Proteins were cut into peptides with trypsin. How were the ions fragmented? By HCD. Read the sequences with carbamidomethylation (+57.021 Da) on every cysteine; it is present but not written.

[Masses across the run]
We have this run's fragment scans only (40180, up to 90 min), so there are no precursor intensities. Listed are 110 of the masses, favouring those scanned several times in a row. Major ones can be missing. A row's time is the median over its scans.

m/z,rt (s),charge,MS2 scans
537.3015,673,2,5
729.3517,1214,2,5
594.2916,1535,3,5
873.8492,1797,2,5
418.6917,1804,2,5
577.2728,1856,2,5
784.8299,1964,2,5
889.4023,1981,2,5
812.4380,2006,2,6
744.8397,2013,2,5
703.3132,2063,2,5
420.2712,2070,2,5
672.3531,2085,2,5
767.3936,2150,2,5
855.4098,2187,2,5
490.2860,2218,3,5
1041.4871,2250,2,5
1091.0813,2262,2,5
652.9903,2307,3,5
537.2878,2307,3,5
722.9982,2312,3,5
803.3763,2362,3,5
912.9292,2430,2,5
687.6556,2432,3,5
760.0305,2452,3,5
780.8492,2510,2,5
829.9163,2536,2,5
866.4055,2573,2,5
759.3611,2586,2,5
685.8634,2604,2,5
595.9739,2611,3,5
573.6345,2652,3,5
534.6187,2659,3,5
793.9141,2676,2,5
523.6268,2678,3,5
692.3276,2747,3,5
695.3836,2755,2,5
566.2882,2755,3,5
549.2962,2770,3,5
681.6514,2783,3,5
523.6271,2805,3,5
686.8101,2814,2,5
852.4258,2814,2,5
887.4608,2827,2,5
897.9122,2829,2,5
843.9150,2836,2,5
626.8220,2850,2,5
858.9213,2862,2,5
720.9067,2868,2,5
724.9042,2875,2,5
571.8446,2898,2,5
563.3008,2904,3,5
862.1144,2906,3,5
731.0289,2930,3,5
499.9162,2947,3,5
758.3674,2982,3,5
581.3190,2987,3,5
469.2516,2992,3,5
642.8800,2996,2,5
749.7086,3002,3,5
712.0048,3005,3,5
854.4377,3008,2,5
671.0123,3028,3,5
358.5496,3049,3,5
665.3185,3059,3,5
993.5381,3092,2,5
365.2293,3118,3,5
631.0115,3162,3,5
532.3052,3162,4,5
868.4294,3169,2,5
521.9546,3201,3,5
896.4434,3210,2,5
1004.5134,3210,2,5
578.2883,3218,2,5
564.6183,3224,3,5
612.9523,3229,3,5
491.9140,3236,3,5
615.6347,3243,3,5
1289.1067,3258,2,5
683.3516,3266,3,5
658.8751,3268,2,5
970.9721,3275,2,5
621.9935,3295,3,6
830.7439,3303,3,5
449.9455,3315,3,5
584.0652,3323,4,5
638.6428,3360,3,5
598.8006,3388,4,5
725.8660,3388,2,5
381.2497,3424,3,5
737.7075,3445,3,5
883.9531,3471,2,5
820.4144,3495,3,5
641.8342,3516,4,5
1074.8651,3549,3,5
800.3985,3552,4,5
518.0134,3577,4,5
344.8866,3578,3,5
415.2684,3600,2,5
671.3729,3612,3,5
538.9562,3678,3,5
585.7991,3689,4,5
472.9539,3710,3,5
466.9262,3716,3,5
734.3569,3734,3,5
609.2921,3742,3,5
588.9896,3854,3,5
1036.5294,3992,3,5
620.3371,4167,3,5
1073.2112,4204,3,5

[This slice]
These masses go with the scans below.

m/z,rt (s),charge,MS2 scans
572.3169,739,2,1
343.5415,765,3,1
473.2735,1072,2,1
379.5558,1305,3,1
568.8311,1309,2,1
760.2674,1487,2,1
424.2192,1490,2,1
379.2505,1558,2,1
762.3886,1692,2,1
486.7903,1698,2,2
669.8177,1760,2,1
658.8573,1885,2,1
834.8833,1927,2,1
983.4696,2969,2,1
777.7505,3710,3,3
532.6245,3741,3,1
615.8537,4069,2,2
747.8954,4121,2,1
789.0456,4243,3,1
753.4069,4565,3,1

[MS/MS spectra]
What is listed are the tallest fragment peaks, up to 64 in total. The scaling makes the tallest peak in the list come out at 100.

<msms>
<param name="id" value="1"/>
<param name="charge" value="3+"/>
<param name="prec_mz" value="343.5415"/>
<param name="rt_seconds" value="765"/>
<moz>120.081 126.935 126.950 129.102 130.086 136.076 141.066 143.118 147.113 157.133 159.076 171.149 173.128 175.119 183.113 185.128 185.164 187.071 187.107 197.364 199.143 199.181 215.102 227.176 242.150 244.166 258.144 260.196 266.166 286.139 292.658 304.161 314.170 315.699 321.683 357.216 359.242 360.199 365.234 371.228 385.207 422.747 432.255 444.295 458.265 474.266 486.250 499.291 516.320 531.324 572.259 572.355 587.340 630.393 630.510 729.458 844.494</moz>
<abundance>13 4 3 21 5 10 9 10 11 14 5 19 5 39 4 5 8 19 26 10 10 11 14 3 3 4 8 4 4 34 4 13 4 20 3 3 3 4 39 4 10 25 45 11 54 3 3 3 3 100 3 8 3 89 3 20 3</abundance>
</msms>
Proposed peptide: IADVVVKER [very high]
Assigned peaks:
- y1, 175.119
- y2, 304.161
- y3, 432.255
- y4, 531.324
- y4 2+, 266.166
- y5, 630.393
- y5 2+, 315.699
- y6, 729.458
- y6 2+, 365.234
- y7, 844.494
- y7 2+, 422.747
- y8 2+, 458.265
- b2, 185.128
- a2, 157.133
- internal AD-CO, 159.076
- internal VV-CO, 171.149
- internal AD, 187.071
- internal DV-CO, 187.107
- internal VV, 199.143
- internal DV, 215.102
- internal KE, 258.144
- internal ADV, 286.139
- internal DVV, 314.170
- internal VKE, 357.216
- internal ADVV, 385.207

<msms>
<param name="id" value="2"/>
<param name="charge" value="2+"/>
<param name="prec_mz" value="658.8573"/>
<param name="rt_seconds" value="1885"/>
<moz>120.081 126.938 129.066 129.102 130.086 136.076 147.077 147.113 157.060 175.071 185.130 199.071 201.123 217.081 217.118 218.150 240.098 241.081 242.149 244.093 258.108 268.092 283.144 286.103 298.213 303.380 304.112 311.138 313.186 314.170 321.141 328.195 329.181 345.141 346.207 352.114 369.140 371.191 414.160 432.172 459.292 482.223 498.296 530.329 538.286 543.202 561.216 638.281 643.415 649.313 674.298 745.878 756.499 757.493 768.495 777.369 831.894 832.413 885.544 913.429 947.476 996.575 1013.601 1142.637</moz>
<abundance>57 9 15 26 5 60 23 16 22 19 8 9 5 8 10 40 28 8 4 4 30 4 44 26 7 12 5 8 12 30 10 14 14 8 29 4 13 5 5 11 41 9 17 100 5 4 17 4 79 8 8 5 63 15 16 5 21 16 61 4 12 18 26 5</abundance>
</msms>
Proposed peptide: SSEQELIALQAK [very high]
Assigned peaks:
- y1, 147.113
- y2, 218.150
- y3, 346.207
- y4, 459.292
- y5, 530.329
- y6, 643.415
- y7, 756.499
- y8, 885.544
- y9, 1013.601
- y10, 1142.637
- b2, 175.071
- b3, 304.112
- b4, 432.172
- b5, 561.216
- b6, 674.298
- y1-H2O, 129.102
- y1-NH3, 130.086
- y2-NH3, 201.123
- y3-H2O, 328.195
- y3-NH3, 329.181
- y9-NH3, 996.575
- y9-H2O 2+, 498.296
- b2-H2O, 157.060
- b3-H2O, 286.103
- b4-H2O, 414.160
- b5-H2O, 543.202
- a2, 147.077
- internal IA, 185.130
- internal SE-H2O, 199.071
- internal SE, 217.081
- internal EQ-H2O, 240.098
- internal LQ, 242.149
- internal EQ, 258.108
- internal LIA, 298.213
- internal ALQ, 313.186
- internal SEQ, 345.141
- internal QEL, 371.191

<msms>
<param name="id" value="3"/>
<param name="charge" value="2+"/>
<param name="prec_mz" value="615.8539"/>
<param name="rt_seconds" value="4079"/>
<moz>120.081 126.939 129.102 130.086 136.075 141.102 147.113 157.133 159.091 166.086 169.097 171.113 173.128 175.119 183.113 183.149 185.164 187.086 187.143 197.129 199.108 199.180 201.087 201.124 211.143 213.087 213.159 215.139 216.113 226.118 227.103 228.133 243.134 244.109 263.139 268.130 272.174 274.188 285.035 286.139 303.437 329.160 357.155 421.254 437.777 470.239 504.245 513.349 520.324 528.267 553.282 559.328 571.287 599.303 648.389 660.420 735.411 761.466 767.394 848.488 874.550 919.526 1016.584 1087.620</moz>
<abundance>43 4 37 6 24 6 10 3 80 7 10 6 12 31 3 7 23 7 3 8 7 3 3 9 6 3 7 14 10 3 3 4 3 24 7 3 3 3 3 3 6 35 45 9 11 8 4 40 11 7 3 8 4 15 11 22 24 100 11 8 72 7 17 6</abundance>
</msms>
Proposed peptide: [Acetyl]-AGWITFPLKR [very high]
Assigned peaks:
- y1, 175.119
- y4, 513.349
- y5, 660.420
- y6, 761.466
- y7, 874.550
- y7 2+, 437.777
- y9 2+, 559.328
- b3, 357.155
- b4, 470.239
- b5, 571.287
- b5-H2O, 553.282
- a3, 329.160
- internal PL-CO, 183.149
- internal IT-CO, 187.143
- internal IT-H2O, 197.129
- internal PL, 211.143
- internal IT, 215.139
- internal GW-CO, 216.113
- internal GW, 244.109
- immonium F, 120.081
- immonium W, 159.091

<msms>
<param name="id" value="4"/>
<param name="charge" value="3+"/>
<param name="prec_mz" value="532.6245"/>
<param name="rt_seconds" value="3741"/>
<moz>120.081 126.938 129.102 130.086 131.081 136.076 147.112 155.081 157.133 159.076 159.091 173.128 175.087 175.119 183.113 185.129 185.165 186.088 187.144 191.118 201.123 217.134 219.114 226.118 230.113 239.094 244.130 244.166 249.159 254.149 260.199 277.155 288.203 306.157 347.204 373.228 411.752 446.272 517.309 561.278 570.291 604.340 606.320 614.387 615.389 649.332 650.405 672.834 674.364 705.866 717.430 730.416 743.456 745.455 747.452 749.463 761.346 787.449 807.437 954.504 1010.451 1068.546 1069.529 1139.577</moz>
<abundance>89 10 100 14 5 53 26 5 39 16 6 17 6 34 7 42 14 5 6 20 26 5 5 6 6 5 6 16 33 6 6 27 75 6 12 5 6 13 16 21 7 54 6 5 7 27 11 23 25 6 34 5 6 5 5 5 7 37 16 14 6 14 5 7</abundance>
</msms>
Proposed peptide: LALSAANFEFKDLR via the M+1 peak [very high]
Assigned peaks:
- y1, 175.119
- y2, 288.203
- y6, 807.437
- y7, 954.504
- y8, 1068.546
- y9, 1139.577
- y9 2+, 570.291
- y11 2+, 649.332
- y12 2+, 705.866
- b2, 185.129
- a2, 157.133
- internal SAA, 230.113
- immonium F, 120.081

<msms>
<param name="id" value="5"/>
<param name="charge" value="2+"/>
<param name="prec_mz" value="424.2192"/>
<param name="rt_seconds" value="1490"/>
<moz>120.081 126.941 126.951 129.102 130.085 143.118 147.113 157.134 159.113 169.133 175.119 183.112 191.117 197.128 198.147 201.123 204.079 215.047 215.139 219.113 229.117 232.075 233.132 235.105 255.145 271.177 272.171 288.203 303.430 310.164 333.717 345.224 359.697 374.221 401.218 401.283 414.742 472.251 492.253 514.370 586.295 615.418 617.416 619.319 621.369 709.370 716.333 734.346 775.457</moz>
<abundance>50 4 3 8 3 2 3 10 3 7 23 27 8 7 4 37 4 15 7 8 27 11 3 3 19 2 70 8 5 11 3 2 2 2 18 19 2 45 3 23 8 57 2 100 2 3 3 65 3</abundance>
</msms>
Proposed peptide: LDFAEPR [high]
Assigned peaks:
- y1, 175.119
- y2, 272.171
- y3, 401.218
- y4, 472.251
- y5, 619.319
- y5 2+, 310.164
- y6, 734.346
- b2, 229.117
- y2-NH3, 255.145
- y6-H2O, 716.333
- a2, 201.123
- internal FA-CO, 191.117
- internal FA, 219.113
- immonium F, 120.081

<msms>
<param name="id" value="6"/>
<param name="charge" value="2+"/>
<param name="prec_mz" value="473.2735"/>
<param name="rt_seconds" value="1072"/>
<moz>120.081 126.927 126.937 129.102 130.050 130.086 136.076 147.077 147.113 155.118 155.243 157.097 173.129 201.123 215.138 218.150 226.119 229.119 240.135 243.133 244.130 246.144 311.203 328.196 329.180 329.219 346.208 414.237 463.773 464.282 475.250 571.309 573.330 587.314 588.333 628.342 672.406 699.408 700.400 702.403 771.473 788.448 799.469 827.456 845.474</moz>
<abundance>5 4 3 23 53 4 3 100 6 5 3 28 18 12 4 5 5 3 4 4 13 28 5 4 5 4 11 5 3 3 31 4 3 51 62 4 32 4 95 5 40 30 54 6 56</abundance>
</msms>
Proposed peptide: VGSLIEQAK via the M+1 peak [very high]
Assigned peaks:
- y1, 147.113
- y2, 218.150
- y3, 346.208
- y4, 475.250
- y5, 588.333
- y7, 788.448
- y8, 845.474
- b2, 157.097
- b3, 244.130
- y1-NH3, 130.086
- y2-NH3, 201.123
- y3-H2O, 328.196
- y3-NH3, 329.180
- y5-NH3, 571.309
- y8-H2O, 827.456
- y8-H2O 2+, 414.237
- b3-H2O, 226.119
- a2, 129.102
- precursor-H2O 2+, 463.773

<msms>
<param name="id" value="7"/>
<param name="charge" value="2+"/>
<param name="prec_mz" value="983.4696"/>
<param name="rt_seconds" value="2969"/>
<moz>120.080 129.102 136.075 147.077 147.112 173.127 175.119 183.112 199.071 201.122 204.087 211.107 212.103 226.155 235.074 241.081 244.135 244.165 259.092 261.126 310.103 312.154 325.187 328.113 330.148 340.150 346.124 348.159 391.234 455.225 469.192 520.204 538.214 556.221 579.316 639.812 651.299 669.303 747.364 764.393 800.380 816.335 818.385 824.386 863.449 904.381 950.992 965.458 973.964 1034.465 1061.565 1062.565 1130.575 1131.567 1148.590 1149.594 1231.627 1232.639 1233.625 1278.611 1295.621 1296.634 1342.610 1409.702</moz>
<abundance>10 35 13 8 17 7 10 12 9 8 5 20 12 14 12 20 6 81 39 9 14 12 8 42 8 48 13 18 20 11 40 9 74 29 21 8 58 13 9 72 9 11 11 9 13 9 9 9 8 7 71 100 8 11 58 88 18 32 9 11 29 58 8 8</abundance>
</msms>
Proposed peptide: unknown

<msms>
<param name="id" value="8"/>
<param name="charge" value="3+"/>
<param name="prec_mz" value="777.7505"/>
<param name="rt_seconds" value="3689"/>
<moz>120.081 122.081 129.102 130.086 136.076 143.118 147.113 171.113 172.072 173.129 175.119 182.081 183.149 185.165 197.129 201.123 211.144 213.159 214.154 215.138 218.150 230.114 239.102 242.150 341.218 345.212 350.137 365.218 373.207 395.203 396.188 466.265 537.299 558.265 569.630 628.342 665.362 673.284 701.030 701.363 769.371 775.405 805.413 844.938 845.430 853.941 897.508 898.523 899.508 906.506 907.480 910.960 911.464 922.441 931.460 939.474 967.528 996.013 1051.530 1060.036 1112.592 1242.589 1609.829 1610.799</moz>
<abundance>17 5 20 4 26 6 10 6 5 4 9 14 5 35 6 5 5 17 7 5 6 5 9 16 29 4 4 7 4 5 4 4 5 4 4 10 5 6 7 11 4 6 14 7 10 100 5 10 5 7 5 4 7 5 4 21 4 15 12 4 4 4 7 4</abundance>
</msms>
Proposed peptide: VIQLGNPPFTDDKQLQATFAK [very high]
Assigned peaks:
- y1, 147.113
- y2, 218.150
- y3, 365.218
- y4, 466.265
- y5, 537.299
- y6, 665.362
- y8, 906.506
- y14, 1609.829
- y14 2+, 805.413
- y15 2+, 853.941
- y16 2+, 910.960
- y17 2+, 939.474
- y18 2+, 996.013
- y19 2+, 1060.036
- b2, 213.159
- b3, 341.218
- y1-H2O, 129.102
- y1-NH3, 130.086
- y2-NH3, 201.123
- y15-H2O 2+, 844.938
- y15-NH3 2+, 845.430
- y19-NH3 2+, 1051.530
- a2, 185.165
- internal LG-CO, 143.118
- internal LG, 171.113
- internal GN, 172.072
- internal IQ-CO, 214.154
- internal IQ, 242.150
- internal PPFTDD, 673.284
- immonium F, 120.081
- y16 2+ iso1, 911.464

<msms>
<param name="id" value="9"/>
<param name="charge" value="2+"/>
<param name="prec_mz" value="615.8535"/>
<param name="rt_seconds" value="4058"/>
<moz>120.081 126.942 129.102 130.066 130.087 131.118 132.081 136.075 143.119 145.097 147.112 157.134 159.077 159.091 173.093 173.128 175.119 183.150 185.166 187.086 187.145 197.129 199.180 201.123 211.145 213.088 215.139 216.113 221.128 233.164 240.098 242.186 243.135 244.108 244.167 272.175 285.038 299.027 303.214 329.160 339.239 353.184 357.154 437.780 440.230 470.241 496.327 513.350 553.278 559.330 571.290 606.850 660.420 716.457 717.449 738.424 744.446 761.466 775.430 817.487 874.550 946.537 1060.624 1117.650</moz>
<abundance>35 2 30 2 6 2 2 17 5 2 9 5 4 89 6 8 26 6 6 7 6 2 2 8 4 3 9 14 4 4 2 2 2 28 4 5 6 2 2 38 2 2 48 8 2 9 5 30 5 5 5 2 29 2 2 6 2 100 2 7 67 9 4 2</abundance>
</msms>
Same precursor as scan 3 and at about the same time. Shared peaks include that scan's b5, y1, y4, y5, y6, y7, y7 2+ and y9 2+.
Proposed peptide: [Acetyl]-AGWITFPLKR [very high]
Assigned peaks:
- y1, 175.119
- y2, 303.214
- y4, 513.350
- y5, 660.420
- y6, 761.466
- y7, 874.550
- y7 2+, 437.780
- y8, 1060.624
- y9, 1117.650
- y9 2+, 559.330
- b3, 357.154
- b4, 470.241
- b5, 571.290
- y4-NH3, 496.327
- y6-NH3, 744.446
- b5-H2O, 553.278
- a3, 329.160
- precursor-H2O 2+, 606.850
- internal PL-CO, 183.150
- internal IT-CO, 187.145
- internal IT-H2O, 197.129
- internal PL, 211.145
- internal IT, 215.139
- internal GW-CO, 216.113
- internal LK, 242.186
- internal GW, 244.108
- internal PLK, 339.239
- immonium F, 120.081
- immonium W, 159.091

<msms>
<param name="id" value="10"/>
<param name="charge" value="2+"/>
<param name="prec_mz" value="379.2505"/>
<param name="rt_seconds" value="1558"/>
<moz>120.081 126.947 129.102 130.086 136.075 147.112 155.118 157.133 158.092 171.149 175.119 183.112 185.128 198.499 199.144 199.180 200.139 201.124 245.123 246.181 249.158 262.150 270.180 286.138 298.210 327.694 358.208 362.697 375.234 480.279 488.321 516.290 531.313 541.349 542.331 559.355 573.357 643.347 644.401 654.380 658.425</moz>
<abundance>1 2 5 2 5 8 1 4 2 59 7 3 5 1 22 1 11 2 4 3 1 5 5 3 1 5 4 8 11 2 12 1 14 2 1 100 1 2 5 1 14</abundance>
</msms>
Proposed peptide: VVALLSR [very high]
Assigned peaks:
- y1, 175.119
- y2, 262.150
- y3, 375.234
- y4, 488.321
- y5, 559.355
- y6, 658.425
- b2, 199.144
- b3, 270.180
- y1-NH3, 158.092
- y2-NH3, 245.123
- y3-NH3, 358.208
- y5-H2O, 541.349
- y5-NH3, 542.331
- a2, 171.149
- internal AL-CO, 157.133
- internal LS-H2O, 183.112
- internal AL, 185.128
- internal LS, 201.124
- internal ALL, 298.210

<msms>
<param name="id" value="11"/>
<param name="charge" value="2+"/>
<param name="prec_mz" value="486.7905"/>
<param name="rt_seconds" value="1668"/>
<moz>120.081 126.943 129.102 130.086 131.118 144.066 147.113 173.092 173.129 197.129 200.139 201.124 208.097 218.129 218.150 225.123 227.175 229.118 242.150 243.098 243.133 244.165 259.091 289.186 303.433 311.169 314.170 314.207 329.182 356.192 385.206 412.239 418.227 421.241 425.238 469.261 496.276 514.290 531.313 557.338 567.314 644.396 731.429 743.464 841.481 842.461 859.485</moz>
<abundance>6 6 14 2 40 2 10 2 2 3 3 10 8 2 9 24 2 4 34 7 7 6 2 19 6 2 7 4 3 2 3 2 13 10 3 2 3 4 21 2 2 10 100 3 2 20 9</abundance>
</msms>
Proposed peptide: LQSILEAAK [very high]
Assigned peaks:
- y1, 147.113
- y2, 218.150
- y3, 289.186
- y4, 418.227
- y5, 531.313
- y6, 644.396
- y7, 731.429
- y8, 859.485
- b2, 242.150
- b3, 329.182
- y1-H2O, 129.102
- y1-NH3, 130.086
- y2-H2O, 200.139
- y2-NH3, 201.124
- y5-NH3, 514.290
- y8-H2O, 841.481
- y8-NH3, 842.461
- y8-H2O 2+, 421.241
- b2-NH3, 225.123
- b3-H2O, 311.169
- b4-NH3, 425.238
- internal IL, 227.175
- internal LE, 243.133
- internal LEA, 314.170
- internal SIL, 314.207
- internal LEAA, 385.206

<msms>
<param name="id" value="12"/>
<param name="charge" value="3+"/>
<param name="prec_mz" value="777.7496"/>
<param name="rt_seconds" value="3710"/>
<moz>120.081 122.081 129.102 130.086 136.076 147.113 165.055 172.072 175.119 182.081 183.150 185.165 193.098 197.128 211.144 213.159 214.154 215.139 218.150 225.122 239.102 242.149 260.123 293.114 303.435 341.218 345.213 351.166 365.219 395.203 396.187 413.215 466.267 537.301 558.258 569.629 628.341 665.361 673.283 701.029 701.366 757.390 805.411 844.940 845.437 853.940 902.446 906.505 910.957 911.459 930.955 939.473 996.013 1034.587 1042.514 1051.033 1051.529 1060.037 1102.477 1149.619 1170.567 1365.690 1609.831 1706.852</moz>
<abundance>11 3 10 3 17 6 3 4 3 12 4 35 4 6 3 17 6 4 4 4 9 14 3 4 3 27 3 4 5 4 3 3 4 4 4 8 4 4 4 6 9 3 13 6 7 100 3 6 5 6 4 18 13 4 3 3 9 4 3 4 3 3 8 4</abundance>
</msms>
Same precursor as scan 8 and at about the same time. Shared peaks include scan 8's y8, y14, y14 2+, y15 2+, y16 2+, y17 2+, y18 2+ and y19 2+.
Proposed peptide: VIQLGNPPFTDDKQLQATFAK [very high]
Assigned peaks:
- y1, 147.113
- y2, 218.150
- y3, 365.219
- y4, 466.267
- y5, 537.301
- y6, 665.361
- y8, 906.505
- y9, 1034.587
- y10, 1149.619
- y12, 1365.690
- y14, 1609.831
- y14 2+, 805.411
- y15, 1706.852
- y15 2+, 853.940
- y16 2+, 910.957
- y17 2+, 939.473
- y18 2+, 996.013
- y19 2+, 1060.037
- b2, 213.159
- b3, 341.218
- y1-H2O, 129.102
- y1-NH3, 130.086
- y4-NH3 2+, 225.122
- y15-H2O 2+, 844.940
- y15-NH3 2+, 845.437
- y16-NH3 2+, 902.446
- y17-NH3 2+, 930.955
- y19-H2O 2+, 1051.033
- y19-NH3 2+, 1051.529
- a2, 185.165
- internal GN, 172.072
- internal IQ-CO, 214.154
- internal IQ, 242.149
- internal QLGN, 413.215
- internal PPFTD, 558.258
- internal PPFTDD, 673.283
- immonium F, 120.081
- y16 2+ iso1, 911.459

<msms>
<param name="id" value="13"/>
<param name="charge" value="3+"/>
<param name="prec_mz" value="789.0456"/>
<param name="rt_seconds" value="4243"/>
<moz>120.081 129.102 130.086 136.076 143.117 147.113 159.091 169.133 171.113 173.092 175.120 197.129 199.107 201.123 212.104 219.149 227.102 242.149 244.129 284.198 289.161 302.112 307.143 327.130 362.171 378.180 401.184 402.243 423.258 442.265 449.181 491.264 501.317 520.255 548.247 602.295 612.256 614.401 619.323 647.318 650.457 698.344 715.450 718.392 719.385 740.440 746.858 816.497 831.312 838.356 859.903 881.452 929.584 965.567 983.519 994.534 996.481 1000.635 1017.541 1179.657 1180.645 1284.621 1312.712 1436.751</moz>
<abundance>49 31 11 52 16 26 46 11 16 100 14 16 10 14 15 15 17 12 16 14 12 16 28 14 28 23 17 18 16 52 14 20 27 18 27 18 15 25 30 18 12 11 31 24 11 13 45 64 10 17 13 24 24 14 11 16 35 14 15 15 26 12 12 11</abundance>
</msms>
Proposed peptide: VFDWVPEPNDGLDYVQLACK [very high]
Assigned peaks:
- y1, 147.113
- y2, 307.143
- y3, 378.180
- y4, 491.264
- y5, 619.323
- y6, 718.392
- y7, 881.452
- y8, 996.481
- y13 2+, 746.858
- y15 2+, 859.903
- b3, 362.171
- b4, 548.247
- b5, 647.318
- y1-H2O, 129.102
- y1-NH3, 130.086
- y5-NH3, 602.295
- a2, 219.149
- a4, 520.255
- internal PND, 327.130
- internal DWV, 401.184
- internal FDW, 449.181
- immonium F, 120.081
- immonium Y, 136.076
- immonium W, 159.091

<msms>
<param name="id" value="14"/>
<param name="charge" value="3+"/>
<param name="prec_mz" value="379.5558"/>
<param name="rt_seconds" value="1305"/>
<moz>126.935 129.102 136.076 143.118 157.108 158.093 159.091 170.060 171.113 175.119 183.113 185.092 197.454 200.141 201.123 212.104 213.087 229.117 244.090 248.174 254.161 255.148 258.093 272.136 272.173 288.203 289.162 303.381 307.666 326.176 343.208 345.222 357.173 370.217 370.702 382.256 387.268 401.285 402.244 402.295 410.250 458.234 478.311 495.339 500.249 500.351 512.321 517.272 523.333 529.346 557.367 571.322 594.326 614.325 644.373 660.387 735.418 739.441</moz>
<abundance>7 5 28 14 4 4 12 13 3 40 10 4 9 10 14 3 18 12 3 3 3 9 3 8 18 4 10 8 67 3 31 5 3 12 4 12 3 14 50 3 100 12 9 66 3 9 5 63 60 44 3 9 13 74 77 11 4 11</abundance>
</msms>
Proposed peptide: RPVGLPDINR [very high]
Assigned peaks:
- y1, 175.119
- y2, 289.162
- y3, 402.244
- y4, 517.272
- y5, 614.325
- y5 2+, 307.666
- b2, 254.161
- b4, 410.250
- b5, 523.333
- b7, 735.418
- y1-H2O, 157.108
- y1-NH3, 158.093
- y2-NH3, 272.136
- y4-NH3, 500.249
- a4, 382.256
- a5, 495.339
- internal GL-CO, 143.118
- internal GL, 171.113
- internal PD-CO, 185.092
- internal DI-CO, 201.123
- internal PD, 213.087
- internal DI, 229.117

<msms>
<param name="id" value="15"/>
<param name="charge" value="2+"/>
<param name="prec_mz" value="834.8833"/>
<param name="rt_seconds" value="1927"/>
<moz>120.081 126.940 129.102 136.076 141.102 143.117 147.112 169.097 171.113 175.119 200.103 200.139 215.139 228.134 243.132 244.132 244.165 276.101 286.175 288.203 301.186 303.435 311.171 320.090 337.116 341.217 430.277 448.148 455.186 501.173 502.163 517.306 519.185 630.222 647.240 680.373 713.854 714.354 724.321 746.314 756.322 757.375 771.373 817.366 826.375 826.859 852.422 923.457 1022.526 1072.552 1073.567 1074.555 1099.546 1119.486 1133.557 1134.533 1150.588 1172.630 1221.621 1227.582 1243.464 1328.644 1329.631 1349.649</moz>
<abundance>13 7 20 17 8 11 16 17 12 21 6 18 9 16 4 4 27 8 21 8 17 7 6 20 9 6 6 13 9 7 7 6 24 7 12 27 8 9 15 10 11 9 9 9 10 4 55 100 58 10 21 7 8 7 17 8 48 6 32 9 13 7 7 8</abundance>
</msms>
Proposed peptide: DGM[Oxidation]QAQVAGDYSAALR [very high]
Assigned peaks:
- y1, 175.119
- y2, 288.203
- y4, 430.277
- y5, 517.306
- y6, 680.373
- y8, 852.422
- y9, 923.457
- y10, 1022.526
- y11, 1150.588
- y12, 1221.621
- b3, 320.090
- b4, 448.148
- b5, 519.185
- b6, 647.240
- b7, 746.314
- y11-NH3, 1133.557
- b5-CH4SO, 455.186
- b5-H2O, 501.173
- b5-NH3, 502.163
- b6-NH3, 630.222
- precursor-NH3 2+, 826.375
- internal VA-CO, 143.117
- internal VA, 171.113
- internal QA, 200.103
- internal QV-CO, 200.139
- internal QV, 228.134
- internal M[Oxidation]Q, 276.101
- immonium Y, 136.076

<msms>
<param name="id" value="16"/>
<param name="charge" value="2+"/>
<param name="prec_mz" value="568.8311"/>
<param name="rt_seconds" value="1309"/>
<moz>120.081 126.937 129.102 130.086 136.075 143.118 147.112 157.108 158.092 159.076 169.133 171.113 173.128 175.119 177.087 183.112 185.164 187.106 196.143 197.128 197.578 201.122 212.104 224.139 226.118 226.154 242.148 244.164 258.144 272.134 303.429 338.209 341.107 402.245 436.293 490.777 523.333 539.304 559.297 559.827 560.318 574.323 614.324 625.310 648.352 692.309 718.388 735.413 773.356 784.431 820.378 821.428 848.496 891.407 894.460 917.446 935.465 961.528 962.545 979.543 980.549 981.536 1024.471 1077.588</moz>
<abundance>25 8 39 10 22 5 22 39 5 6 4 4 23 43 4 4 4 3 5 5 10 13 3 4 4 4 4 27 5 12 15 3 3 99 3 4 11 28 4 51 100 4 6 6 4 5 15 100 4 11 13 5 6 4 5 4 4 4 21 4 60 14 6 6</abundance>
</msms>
The same neutral mass as scan 14, at another charge and at about the same time. Recurring here: that scan's b5, b7, y1, y3 and y5.
Proposed peptide: RPVGLPDINR [very high]
Assigned peaks:
- y1, 175.119
- y3, 402.245
- y5, 614.324
- y7, 784.431
- y9, 980.549
- y9 2+, 490.777
- b5, 523.333
- b7, 735.413
- b8, 848.496
- b9, 962.545
- y1-H2O, 157.108
- y1-NH3, 158.092
- y2-NH3, 272.134
- b7-NH3, 718.388
- precursor-H2O 2+, 559.827
- precursor-NH3 2+, 560.318
- internal GL-CO, 143.118
- internal PV-CO, 169.133
- internal GL, 171.113
- internal PV, 197.128

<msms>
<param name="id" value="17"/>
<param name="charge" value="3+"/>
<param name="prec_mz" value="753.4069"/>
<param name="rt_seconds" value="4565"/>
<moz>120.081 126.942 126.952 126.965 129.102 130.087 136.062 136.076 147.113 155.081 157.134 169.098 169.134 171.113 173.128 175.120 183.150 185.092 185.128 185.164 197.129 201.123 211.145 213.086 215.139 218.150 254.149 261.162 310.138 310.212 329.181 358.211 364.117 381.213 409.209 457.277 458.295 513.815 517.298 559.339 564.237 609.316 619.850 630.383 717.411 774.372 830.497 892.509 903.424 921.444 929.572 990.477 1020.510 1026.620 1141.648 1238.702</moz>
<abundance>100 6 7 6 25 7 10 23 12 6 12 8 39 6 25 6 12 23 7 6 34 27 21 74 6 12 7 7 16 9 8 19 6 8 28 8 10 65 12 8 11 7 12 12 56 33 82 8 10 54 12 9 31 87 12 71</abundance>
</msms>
Proposed peptide: SLSM[Oxidation]EPIFVPDPVISLAVEAK [very high]
Assigned peaks:
- y1, 147.113
- y2, 218.150
- y5, 517.298
- y6, 630.383
- y7, 717.411
- y8, 830.497
- y9, 929.572
- y10, 1026.620
- y10 2+, 513.815
- y11, 1141.648
- y12, 1238.702
- y12 2+, 619.850
- b2, 201.123
- b5, 564.237
- b7, 774.372
- b8, 921.444
- b9, 1020.510
- y1-H2O, 129.102
- y1-NH3, 130.087
- y3-H2O, 329.181
- b8-H2O, 903.424
- a2, 173.128
- internal LA-CO, 157.134
- internal VP-CO, 169.134
- internal AV, 171.113
- internal PI-CO, 183.150
- internal PD-CO, 185.092
- internal LA, 185.128
- internal VP, 197.129
- internal PI, 211.145
- internal PD, 213.086
- internal IF, 261.162
- internal PDP, 310.138
- internal PVI, 310.212
- internal PIF, 358.211
- internal SM[Oxidation]E, 364.117
- internal VPDP, 409.209
- immonium F, 120.081

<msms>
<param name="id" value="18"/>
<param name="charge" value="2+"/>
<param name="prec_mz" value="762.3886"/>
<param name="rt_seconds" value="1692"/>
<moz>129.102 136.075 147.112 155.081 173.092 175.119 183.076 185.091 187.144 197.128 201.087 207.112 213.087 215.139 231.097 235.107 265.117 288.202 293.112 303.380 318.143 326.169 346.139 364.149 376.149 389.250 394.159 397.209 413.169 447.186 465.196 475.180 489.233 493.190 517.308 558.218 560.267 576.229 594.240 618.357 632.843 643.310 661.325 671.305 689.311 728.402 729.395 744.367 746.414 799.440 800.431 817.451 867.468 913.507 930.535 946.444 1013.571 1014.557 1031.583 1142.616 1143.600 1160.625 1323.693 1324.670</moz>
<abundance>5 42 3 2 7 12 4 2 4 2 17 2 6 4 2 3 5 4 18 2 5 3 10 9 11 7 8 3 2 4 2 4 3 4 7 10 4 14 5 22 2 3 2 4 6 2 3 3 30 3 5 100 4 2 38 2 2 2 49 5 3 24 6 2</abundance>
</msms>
Proposed peptide: EAYETIAQTQTIR [very high]
Assigned peaks:
- y1, 175.119
- y2, 288.202
- y3, 389.250
- y4, 517.308
- y5, 618.357
- y6, 746.414
- y7, 817.451
- y8, 930.535
- y9, 1031.583
- y10, 1160.625
- y11, 1323.693
- b2, 201.087
- b3, 364.149
- b4, 493.190
- b5, 594.240
- y6-H2O, 728.402
- y7-H2O, 799.440
- y7-NH3, 800.431
- y8-NH3, 913.507
- y9-H2O, 1013.571
- y9-NH3, 1014.557
- y10-H2O, 1142.616
- y10-NH3, 1143.600
- b2-H2O, 183.076
- b3-H2O, 346.139
- b4-H2O, 475.180
- b5-H2O, 576.229
- b6-H2O, 689.311
- a2, 173.092
- a4, 465.196
- internal TI-CO, 187.144
- internal TI-H2O, 197.128
- internal AY-CO, 207.112
- internal ET-H2O, 213.087
- internal TI, 215.139
- internal ET, 231.097
- internal AY, 235.107
- internal YE-CO, 265.117
- internal YE, 293.112
- internal YET-H2O, 376.149
- internal YET, 394.159
- immonium Y, 136.075

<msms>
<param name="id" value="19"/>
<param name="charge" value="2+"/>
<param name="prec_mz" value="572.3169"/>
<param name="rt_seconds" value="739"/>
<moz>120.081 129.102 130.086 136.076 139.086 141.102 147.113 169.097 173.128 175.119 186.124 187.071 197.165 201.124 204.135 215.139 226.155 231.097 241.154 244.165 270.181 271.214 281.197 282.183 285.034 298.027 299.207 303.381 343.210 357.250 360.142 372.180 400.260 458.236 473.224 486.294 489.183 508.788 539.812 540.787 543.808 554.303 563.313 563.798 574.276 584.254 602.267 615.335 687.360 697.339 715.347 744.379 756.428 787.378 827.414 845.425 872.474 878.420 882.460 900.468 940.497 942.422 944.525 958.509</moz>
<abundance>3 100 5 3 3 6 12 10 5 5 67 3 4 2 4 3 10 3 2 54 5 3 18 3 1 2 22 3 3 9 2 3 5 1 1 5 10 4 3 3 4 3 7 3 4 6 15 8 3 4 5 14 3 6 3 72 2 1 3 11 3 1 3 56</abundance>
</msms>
Proposed peptide: GKITEEELPK [very high]
Assigned peaks:
- y1, 147.113
- y2, 244.165
- y3, 357.250
- y4, 486.294
- y5, 615.335
- y6, 744.379
- y7, 845.425
- y8, 958.509
- y9 2+, 543.808
- b2, 186.124
- b3, 299.207
- b7, 787.378
- b8, 900.468
- y1-H2O, 129.102
- y1-NH3, 130.086
- y2-H2O, 226.155
- y7-H2O, 827.414
- y8-H2O, 940.497
- b2-NH3, 169.097
- b3-H2O, 281.197
- b3-NH3, 282.183
- b8-H2O, 882.460
- a3, 271.214
- a8, 872.474
- precursor-H2O 2+, 563.313
- precursor-NH3 2+, 563.798
- internal IT, 215.139
- internal TE, 231.097
- internal TEE, 360.142
- internal EEL, 372.180
- internal ITEE, 473.224
- internal TEEE, 489.183

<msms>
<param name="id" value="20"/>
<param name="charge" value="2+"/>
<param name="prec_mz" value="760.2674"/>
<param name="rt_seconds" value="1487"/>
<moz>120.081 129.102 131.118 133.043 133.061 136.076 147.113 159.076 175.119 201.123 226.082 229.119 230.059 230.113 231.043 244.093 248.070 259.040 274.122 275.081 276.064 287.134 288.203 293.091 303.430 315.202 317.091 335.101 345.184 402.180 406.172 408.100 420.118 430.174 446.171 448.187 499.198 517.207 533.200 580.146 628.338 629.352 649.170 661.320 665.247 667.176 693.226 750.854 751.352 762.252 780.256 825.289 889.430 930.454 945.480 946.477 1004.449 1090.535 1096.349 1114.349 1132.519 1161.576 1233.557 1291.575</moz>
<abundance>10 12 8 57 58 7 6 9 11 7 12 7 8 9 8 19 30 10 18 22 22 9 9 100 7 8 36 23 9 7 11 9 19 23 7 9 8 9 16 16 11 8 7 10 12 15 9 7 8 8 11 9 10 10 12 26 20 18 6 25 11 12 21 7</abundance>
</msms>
Proposed peptide: SCSLSCCSGDLCN [very high]
Assigned peaks:
- y1, 133.061
- y2, 293.091
- y3, 406.172
- y6, 665.247
- y7, 825.289
- b2, 248.070
- b3, 335.101
- b4, 448.187
- b10, 1114.349
- y2-H2O, 275.081
- y2-NH3, 276.064
- b2-H2O, 230.059
- b3-H2O, 317.091
- b4-H2O, 430.174
- b5-H2O, 517.207
- b10-H2O, 1096.349
- internal SCC, 408.100
- internal CSGD, 420.118
- internal GDLC, 446.171
- immonium C(cam), 133.043

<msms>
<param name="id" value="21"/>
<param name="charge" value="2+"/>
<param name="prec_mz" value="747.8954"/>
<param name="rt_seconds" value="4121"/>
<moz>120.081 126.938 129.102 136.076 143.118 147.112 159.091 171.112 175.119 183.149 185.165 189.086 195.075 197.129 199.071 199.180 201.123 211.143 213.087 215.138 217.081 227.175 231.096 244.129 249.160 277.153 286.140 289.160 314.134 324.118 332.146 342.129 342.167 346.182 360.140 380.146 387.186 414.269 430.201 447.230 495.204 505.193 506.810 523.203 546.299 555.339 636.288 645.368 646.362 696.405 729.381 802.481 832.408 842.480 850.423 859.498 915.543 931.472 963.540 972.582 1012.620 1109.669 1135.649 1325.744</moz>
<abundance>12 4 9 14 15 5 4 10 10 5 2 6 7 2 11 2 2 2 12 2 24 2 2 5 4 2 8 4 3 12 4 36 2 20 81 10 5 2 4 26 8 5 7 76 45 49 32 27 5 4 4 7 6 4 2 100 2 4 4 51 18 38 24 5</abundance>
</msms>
Proposed peptide: [Acetyl]-TSEYIITVVTGNR [very high]
Assigned peaks:
- y1, 175.119
- y2, 289.160
- y3, 346.182
- y4, 447.230
- y5, 546.299
- y6, 645.368
- y8, 859.498
- y9, 972.582
- y10, 1135.649
- b2, 231.096
- b3, 360.140
- b4, 523.203
- b5, 636.288
- b7, 850.423
- y4-NH3, 430.201
- y7-NH3, 729.381
- y8-NH3, 842.480
- b2-H2O, 213.087
- b3-H2O, 342.129
- b4-H2O, 505.193
- b7-H2O, 832.408
- b8-H2O, 931.472
- a3, 332.146
- internal SE-CO, 189.086
- internal IT-H2O, 197.129
- internal SE-H2O, 199.071
- internal II-CO, 199.180
- internal TV, 201.123
- internal IT, 215.138
- internal SE, 217.081
- internal II, 227.175
- internal YI-CO, 249.160
- internal YI, 277.153
- internal SEY, 380.146
- immonium Y, 136.076
Looks chimeric with: GIDTPPIFQLGPIK, 2+, precursor 748.43. Ions: y1 147.112, b2 171.112, b3 286.140, b4 387.186, y4 414.269, y7 802.481, y9 1012.620, y10 1109.669, y12 1325.744

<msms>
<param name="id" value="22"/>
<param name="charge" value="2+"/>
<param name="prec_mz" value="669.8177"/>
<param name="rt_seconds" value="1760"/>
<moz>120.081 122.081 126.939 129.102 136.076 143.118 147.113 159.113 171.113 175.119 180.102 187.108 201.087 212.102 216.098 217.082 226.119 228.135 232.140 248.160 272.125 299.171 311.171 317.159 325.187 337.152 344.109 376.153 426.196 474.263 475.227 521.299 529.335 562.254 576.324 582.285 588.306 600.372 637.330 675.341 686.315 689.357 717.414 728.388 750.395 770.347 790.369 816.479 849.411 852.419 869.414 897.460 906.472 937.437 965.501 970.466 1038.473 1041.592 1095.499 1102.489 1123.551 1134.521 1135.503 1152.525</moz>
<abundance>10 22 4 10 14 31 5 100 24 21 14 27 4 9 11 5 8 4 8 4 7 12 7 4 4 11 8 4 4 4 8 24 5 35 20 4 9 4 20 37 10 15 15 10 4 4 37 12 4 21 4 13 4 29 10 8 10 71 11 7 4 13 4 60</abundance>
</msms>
Proposed peptide: SVGGTFDISNADR [very high]
Assigned peaks:
- y1, 175.119
- y4, 475.227
- y5, 562.254
- y6, 675.341
- y7, 790.369
- y8, 937.437
- y10, 1095.499
- y11, 1152.525
- b2, 187.108
- y11-H2O, 1134.521
- y11-NH3, 1135.503
- b3-H2O, 226.119
- a2, 159.113
- internal GGT, 216.098
- immonium F, 120.081

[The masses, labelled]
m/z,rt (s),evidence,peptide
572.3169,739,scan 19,GKITEEELPK
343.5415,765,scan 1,IADVVVKER
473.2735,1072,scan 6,VGSLIEQAK via the M+1 peak
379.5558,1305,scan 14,RPVGLPDINR
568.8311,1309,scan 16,RPVGLPDINR
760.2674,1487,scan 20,SCSLSCCSGDLCN
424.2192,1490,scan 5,LDFAEPR
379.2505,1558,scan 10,VVALLSR
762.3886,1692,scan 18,EAYETIAQTQTIR
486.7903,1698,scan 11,LQSILEAAK
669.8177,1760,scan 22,SVGGTFDISNADR
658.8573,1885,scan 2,SSEQELIALQAK
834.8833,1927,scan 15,DGM[Oxidation]QAQVAGDYSAALR
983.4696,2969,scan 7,unlabelled
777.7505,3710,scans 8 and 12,VIQLGNPPFTDDKQLQATFAK
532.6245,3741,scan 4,LALSAANFEFKDLR via the M+1 peak
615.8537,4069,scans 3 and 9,[Acetyl]-AGWITFPLKR
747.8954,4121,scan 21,[Acetyl]-TSEYIITVVTGNR
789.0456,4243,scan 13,VFDWVPEPNDGLDYVQLACK
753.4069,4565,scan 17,SLSM[Oxidation]EPIFVPDPVISLAVEAK